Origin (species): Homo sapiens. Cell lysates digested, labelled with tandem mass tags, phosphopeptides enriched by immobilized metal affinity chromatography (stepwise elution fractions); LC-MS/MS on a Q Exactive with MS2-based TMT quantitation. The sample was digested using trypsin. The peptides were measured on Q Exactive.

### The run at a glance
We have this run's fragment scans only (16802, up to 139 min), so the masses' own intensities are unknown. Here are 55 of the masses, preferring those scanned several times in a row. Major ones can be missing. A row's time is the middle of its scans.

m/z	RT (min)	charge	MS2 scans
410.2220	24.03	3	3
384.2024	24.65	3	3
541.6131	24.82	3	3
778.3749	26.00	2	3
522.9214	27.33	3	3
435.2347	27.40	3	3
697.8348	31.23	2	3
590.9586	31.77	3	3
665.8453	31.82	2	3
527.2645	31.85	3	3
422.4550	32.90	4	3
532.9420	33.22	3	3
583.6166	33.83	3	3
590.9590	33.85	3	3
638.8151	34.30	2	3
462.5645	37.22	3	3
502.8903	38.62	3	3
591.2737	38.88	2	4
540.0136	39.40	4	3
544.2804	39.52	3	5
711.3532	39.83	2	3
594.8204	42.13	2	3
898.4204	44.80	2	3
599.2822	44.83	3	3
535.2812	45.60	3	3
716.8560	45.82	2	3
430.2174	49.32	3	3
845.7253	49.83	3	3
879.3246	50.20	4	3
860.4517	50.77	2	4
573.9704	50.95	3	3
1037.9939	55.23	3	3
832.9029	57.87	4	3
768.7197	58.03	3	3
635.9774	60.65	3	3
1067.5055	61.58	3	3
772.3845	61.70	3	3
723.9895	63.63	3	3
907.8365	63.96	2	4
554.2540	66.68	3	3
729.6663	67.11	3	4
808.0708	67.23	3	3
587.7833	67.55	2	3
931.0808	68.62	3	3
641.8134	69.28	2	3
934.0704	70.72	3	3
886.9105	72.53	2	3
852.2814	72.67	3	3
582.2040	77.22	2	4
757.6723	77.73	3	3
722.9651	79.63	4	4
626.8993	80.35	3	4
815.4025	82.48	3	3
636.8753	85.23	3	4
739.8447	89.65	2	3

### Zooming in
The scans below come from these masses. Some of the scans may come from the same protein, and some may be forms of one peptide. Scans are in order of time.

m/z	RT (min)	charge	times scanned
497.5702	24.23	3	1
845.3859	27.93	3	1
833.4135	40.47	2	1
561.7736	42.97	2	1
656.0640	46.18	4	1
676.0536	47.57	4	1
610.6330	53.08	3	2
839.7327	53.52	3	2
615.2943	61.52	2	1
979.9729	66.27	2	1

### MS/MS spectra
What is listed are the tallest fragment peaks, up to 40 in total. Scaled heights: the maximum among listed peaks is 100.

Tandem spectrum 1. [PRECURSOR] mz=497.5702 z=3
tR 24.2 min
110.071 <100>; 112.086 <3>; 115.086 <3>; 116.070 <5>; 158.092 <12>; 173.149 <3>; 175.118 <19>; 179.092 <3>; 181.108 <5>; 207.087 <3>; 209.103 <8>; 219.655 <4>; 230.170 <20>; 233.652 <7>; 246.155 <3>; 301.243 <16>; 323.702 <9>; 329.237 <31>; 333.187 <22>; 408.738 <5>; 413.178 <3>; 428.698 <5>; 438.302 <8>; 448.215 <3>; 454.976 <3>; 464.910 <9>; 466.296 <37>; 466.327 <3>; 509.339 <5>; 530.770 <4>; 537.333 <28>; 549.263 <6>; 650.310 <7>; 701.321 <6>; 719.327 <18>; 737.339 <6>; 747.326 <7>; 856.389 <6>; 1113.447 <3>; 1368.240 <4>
Interpretation: [+229.1629]-VHAHS[+79.9663]TTDSAR
Estimated confidence: 0.95
Peak labels:
Imm-H 110.071
Imm-R-NH3 112.086
y1-NH3 158.092
y1 175.118
internal HA-CO 181.108
internal HA 209.103
intact tag 230.170
b2++ 233.652
y2 246.155
a1 301.243
b1 329.237
y3 333.187
y8-H3PO4++ 428.698
a2 438.302
y4 448.215
prec-H3PO4+++ 464.910
b2 466.296
a3 509.339
b8-H3PO4++ 530.770
b3 537.333
y5 549.263
y6 650.310
y7-H3PO4 719.327
y8-H3PO4 856.389

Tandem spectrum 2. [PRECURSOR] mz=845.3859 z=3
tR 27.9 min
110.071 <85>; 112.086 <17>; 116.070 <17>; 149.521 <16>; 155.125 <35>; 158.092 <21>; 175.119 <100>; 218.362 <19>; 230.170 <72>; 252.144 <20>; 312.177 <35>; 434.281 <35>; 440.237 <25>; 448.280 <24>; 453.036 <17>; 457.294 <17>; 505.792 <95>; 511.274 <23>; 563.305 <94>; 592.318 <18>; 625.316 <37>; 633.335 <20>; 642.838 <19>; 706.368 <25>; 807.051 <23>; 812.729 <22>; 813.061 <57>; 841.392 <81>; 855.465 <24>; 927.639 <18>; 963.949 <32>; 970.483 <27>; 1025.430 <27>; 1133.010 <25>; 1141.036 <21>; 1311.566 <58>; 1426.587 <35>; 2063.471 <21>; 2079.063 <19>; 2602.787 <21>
Interpretation: [+229.1629]-GNK[+229.1629]HDDGTQS[+79.9663]DSENAGAHR
Estimated confidence: 0.60
Alternatives: [+229.1629]-GNK[+229.1629]HDDGT[+79.9663]QSDSENAGAHR (confidence 0.35)
Positional isomers that this scan does not fully resolve.
Peak labels (first sequence):
Imm-H 110.071
Imm-R-NH3 112.086
y1-NH3 158.092
y1 175.119
intact tag 230.170
y2 312.177
y4 440.237
b4++ 448.280
b5++ 505.792
y5 511.274
b6++ 563.305
y6 625.316
b8-H2O++ 633.335
b9++ 706.368
prec-H3PO4+++ 812.729
prec-H3PO4+++ isotope 813.061
y8 841.392
y10-H3PO4 1025.430
y13-H3PO4 1311.566
y14-H3PO4 1426.587

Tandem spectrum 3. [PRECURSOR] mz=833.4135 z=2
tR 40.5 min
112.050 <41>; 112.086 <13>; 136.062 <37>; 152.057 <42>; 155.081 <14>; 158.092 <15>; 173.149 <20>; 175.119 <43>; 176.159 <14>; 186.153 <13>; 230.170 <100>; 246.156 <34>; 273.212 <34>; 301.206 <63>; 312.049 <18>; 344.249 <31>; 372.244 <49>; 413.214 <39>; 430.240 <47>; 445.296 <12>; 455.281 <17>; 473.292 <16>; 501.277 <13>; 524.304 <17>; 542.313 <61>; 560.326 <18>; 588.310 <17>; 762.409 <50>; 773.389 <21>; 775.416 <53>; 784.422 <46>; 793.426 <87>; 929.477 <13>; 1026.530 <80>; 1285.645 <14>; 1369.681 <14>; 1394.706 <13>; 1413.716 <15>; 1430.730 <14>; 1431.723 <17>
Interpretation: [+229.1629]-AATS[+79.9663]PGVGQSAPGTR
Estimated confidence: 0.98
Peak labels:
Imm-R-NH3 112.086
internal PG 155.081
y1-NH3 158.092
y1 175.119
intact tag 230.170
a1 273.212
b1 301.206
a2 344.249
b2 372.244
y4-NH3 413.214
y4 430.240
a3 445.296
b3-H2O 455.281
b3 473.292
y5 501.277
b4-H3PO4 542.313
y6 588.310
y8 773.389
prec-H3PO4++ 784.422
y10 929.477
y11 1026.530

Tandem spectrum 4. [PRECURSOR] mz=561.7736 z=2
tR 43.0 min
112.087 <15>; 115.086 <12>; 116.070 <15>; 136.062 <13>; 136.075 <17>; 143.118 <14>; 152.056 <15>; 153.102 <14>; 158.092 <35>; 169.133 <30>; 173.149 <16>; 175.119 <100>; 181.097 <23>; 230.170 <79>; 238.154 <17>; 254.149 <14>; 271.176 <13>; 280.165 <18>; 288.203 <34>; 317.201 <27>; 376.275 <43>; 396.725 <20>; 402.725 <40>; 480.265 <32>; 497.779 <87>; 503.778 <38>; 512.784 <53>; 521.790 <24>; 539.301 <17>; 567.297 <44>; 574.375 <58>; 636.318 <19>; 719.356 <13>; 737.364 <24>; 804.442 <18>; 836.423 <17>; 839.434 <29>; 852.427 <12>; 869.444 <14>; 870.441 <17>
Interpretation: [+229.1629]-SYSS[+79.9663]TLR
Estimated confidence: 0.50
Alternatives: [+229.1629]-SYSST[+79.9663]LR (confidence 0.40); [+229.1629]-SYS[+79.9663]STLR (confidence 0.05)
Positional isomers that this scan does not fully resolve.
Peak labels (first sequence):
Imm-R-NH3 112.087
Imm-Y 136.075
y1-NH3 158.092
y1 175.119
intact tag 230.170
y2-NH3 271.176
y2 288.203
b1 317.201
b2 480.265
prec-H3PO4++ 512.784
a3 539.301
b3 567.297
b4-H3PO4 636.318
b5-H3PO4 737.364

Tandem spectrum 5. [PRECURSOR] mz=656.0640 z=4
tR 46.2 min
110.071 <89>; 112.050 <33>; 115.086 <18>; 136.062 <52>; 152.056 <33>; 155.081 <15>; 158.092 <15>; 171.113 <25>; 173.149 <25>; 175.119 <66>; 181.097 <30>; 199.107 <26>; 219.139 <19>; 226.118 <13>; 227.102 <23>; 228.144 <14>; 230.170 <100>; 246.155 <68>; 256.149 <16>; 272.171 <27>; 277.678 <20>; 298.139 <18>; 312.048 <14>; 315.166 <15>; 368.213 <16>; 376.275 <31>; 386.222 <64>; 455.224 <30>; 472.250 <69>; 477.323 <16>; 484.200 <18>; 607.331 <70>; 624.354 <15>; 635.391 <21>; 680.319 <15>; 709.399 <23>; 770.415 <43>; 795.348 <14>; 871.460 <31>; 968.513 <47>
Interpretation: [+229.1629]-SS[+79.9663]PVN[+0.9840]NHHSPGQTPTLGQPEAR
Estimated confidence: 0.50
Alternatives: [+229.1629]-SS[+79.9663]PVNNHHSPGQTPTLGQPEAR as its M+1 isotope (confidence 0.25); [+229.1629]-SS[+79.9663]PVNN[+0.9840]HHSPGQTPTLGQPEAR (confidence 0.10); [+229.1629]-S[+79.9663]SPVNNHHSPGQTPTLGQPEAR as its M+1 isotope (confidence 0.05)
Peak labels (first sequence):
Imm-H 110.071
internal PG 155.081
y1-NH3 158.092
internal LG 171.113
y1 175.119
internal TP-H2O 181.097
internal TP 199.107
internal QP 226.118
internal PE 227.102
y2-H2O 228.144
intact tag 230.170
y2 246.155
internal PEA 298.139
b2-H3PO4 386.222
y4-NH3 455.224
y4 472.250
b2 484.200
b4 680.319
y7 770.415
b5 795.348
y8 871.460
y9 968.513

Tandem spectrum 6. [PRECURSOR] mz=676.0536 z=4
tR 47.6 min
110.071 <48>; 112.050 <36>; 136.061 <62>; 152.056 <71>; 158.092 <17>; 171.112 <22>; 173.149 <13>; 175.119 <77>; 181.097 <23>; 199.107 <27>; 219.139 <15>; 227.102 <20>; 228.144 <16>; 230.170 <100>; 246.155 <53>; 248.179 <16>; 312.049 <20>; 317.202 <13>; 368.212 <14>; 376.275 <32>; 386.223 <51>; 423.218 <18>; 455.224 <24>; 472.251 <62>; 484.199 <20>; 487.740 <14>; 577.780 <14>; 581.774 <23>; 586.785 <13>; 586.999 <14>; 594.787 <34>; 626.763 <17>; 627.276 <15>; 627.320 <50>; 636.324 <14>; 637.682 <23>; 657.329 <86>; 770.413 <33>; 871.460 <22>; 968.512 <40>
Interpretation: [+229.1629]-SS[+79.9663]PVNN[+0.9840]HHS[+79.9663]PGQTPTLGQPEAR
Estimated confidence: 0.35
Alternatives: [+229.1629]-SS[+79.9663]PVN[+0.9840]NHHS[+79.9663]PGQTPTLGQPEAR (confidence 0.35); [+229.1629]-SS[+79.9663]PVNNHHS[+79.9663]PGQTPTLGQPEAR as its M+1 isotope (confidence 0.10); other (confidence 0.20)
Either deamidation, or the instrument picked a heavier isotope.
Peak labels (first sequence):
Imm-H 110.071
y1-NH3 158.092
internal LG 171.112
y1 175.119
internal TP-H2O 181.097
internal TP 199.107
internal PE 227.102
y2-H2O 228.144
intact tag 230.170
y2 246.155
b1 317.202
b2-H3PO4 386.223
y4-NH3 455.224
y4 472.251
b2 484.199
b9-H3PO4++ 626.763
y6 657.329
y7 770.413
y8 871.460
y9 968.512

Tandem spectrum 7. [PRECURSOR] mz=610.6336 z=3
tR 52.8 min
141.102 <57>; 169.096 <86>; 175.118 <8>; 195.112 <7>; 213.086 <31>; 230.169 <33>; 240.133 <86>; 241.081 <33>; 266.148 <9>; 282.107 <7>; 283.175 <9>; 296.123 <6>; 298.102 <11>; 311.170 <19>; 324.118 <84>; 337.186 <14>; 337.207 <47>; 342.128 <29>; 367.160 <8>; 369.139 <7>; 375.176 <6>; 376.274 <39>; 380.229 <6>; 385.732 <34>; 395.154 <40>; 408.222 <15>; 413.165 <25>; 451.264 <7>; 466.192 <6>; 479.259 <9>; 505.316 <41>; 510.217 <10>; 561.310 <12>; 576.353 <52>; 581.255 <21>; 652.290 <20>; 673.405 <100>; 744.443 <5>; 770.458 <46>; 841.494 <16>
Interpretation: [+42.0106]-S[+79.9663]ETAPAAPAAAPPAEK[+229.1629]
Estimated confidence: 0.60
Alternatives: [+42.0106]-SET[+79.9663]APAAPAAAPPAEK[+229.1629] (confidence 0.35)
Positional isomers that this scan does not fully resolve.
Peak labels (first sequence):
internal AP-CO 141.102
internal AP 169.096
internal PP 195.112
intact tag 230.169
internal APA 240.133
b2-H3PO4 241.081
internal APP 266.148
internal APAA 311.170
internal PAAP 337.186
y4++ 337.207
b3-H3PO4 342.128
y1 376.274
y5++ 385.732
internal PAAPA 408.222
b4-H3PO4 413.165
internal PAAPAA 479.259
y2 505.316
b5-H3PO4 510.217
y3 576.353
b6-H3PO4 581.255
b7-H3PO4 652.290
y4 673.405
y5 770.458
y6 841.494

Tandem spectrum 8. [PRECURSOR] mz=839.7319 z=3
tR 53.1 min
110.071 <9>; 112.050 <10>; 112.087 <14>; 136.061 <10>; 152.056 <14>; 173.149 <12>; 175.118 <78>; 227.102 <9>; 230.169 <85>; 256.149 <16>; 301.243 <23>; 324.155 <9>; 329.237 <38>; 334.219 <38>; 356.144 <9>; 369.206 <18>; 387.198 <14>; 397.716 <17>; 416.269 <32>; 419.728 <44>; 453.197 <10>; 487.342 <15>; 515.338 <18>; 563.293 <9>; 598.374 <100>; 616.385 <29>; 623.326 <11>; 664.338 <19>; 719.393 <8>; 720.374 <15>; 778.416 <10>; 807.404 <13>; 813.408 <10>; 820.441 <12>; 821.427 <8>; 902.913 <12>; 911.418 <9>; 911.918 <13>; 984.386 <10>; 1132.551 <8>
Interpretation: [+229.1629]-VSVT[+79.9663]PPEESQNSDTPPRPDR
Estimated confidence: 0.40
Alternatives: [+229.1629]-VSVTPPEES[+79.9663]QNSDTPPRPDR (confidence 0.25); [+229.1629]-VSVTPPEESQNS[+79.9663]DTPPRPDR (confidence 0.15); [+229.1629]-VSVTPPEESQNSDT[+79.9663]PPRPDR (confidence 0.05)
Positional isomers that this scan does not fully resolve.
Peak labels (first sequence):
Imm-R-NH3 112.087
y1 175.118
internal PE 227.102
intact tag 230.169
a1 301.243
internal PPE 324.155
b1 329.237
internal PEE 356.144
y6++ 369.206
y3 387.198
b2 416.269
y7++ 419.728
internal PPEE 453.197
a3 487.342
b3 515.338
internal PPRPD 563.293
b4-H3PO4 598.374
y5-NH3 623.326
y6-H2O 719.393
y6-NH3 720.374
y7-H2O 820.441
y7-NH3 821.427
y16-NH3++ 902.913
y16++ 911.418
y16++ isotope 911.918

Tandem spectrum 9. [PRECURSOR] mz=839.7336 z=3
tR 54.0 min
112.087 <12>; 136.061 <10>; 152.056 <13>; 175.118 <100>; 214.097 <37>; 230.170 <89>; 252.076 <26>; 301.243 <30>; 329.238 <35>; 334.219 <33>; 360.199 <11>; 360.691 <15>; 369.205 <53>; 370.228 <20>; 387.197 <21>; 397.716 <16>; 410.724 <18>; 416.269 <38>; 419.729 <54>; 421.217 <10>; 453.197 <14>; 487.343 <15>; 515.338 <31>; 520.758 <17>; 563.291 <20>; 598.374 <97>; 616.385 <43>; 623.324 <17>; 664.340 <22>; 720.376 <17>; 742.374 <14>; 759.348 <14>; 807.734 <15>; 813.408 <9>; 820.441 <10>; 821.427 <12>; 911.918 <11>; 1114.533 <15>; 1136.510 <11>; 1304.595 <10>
Interpretation: [+229.1629]-VSVTPPEESQNSDT[+79.9663]PPRPDR
Estimated confidence: 0.40
Alternatives: [+229.1629]-VSVTPPEES[+79.9663]QNSDTPPRPDR (confidence 0.40); [+229.1629]-VSVTPPEESQNS[+79.9663]DTPPRPDR (confidence 0.05); other (confidence 0.15)
Positional isomers that this scan does not fully resolve.
Peak labels (first sequence):
Imm-R-NH3 112.087
y1 175.118
intact tag 230.170
a1 301.243
b1 329.238
y6-H2O++ 360.199
y6-NH3++ 360.691
y6++ 369.205
y3 387.197
y7-H3PO4++ 410.724
b2 416.269
internal PPEE 453.197
a3 487.343
b3 515.338
internal PPRPD 563.291
b4-H2O 598.374
b4 616.385
y5-NH3 623.324
y6-NH3 720.376
y7-H3PO4 820.441

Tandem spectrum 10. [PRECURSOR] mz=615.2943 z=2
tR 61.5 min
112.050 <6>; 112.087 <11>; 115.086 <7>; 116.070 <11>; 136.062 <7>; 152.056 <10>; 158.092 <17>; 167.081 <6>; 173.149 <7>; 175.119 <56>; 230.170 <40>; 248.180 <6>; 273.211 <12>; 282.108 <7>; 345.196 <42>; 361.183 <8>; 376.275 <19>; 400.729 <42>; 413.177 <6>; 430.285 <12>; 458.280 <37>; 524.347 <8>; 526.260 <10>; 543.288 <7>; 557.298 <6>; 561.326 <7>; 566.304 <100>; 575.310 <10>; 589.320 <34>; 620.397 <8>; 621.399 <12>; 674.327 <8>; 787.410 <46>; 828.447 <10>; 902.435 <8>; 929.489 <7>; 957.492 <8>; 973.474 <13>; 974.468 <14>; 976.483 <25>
Interpretation: [+229.1629]-DLMLS[+79.9663]GER
Estimated confidence: 0.99
Peak labels:
Imm-R-NH3 112.087
y1-NH3 158.092
y1 175.119
intact tag 230.170
b1 345.196
y3 361.183
a2 430.285
b2 458.280
y5-H3PO4 543.288
a3 561.326
prec-H3PO4++ 566.304
b3 589.320
y6-H3PO4 674.327
y7-H3PO4 787.410
b6-H3PO4 828.447
b7-H3PO4 957.492

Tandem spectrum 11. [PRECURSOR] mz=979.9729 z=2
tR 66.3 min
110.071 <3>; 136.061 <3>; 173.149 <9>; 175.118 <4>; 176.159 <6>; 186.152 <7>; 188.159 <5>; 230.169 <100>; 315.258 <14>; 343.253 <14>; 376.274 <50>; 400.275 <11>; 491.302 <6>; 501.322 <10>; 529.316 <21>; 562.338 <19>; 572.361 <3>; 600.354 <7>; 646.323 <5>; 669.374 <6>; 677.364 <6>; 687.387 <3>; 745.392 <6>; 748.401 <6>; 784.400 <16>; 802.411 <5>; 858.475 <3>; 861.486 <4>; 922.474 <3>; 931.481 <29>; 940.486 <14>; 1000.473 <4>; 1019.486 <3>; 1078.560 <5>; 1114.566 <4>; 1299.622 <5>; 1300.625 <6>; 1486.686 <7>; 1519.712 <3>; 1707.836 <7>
Interpretation: [+229.1629]-LGEASDS[+79.9663]ELADADK[+229.1629]
Estimated confidence: 0.98
Peak labels:
intact tag 230.169
a1 315.258
b1 343.253
y1 376.274
b2 400.275
y2 491.302
a3 501.322
b3 529.316
y3 562.338
a4 572.361
b4 600.354
b5-H2O 669.374
y4 677.364
b5 687.387
y5 748.401
b6-H2O 784.400
b6 802.411
y6 861.486
b8-H3PO4 1000.473
b11-H3PO4 1299.622
b11-H3PO4 isotope 1300.625

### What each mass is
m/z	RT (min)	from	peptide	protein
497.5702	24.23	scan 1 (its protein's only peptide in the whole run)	[+229.1629]-VHAHS[+79.9663]TTDSAR	GPR39 (rests on one peptide)
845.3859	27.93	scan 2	[+229.1629]-GNK[+229.1629]HDDGTQS[+79.9663]DSENAGAHR (site uncertain)	CEP170
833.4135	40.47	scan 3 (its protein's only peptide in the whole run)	[+229.1629]-AATS[+79.9663]PGVGQSAPGTR	JADE1 (rests on one peptide)
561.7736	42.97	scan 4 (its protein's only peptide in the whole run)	[+229.1629]-SYSS[+79.9663]TLR (site uncertain)	MTMR10 (rests on one peptide)
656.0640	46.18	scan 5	[+229.1629]-SS[+79.9663]PVN[+0.9840]NHHSPGQTPTLGQPEAR (modification uncertain)	CEP170 (or a close relative)
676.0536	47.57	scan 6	[+229.1629]-SS[+79.9663]PVNN[+0.9840]HHS[+79.9663]PGQTPTLGQPEAR (uncertain)	CEP170 (or a close relative)
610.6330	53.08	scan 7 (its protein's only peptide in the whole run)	[+42.0106]-S[+79.9663]ETAPAAPAAAPPAEK[+229.1629] (site uncertain)	H1-2 (rests on one peptide)
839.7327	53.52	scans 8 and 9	[+229.1629]-VSVT[+79.9663]PPEESQNSDTPPRPDR (site uncertain)	PTPN12
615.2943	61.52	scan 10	[+229.1629]-DLMLS[+79.9663]GER	BRCA1
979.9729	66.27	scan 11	[+229.1629]-LGEASDS[+79.9663]ELADADK[+229.1629]	CEP170

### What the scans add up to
- Scans 2, 5, 6 and 11: 3 peptides of Centrosomal protein of 170 kDa (CEP170, Q5SW79). These scans cover residues 370-388, 1108-1121 and 1521-1542 of its 1584 residues. 1 of the peptides could also come from a close relative.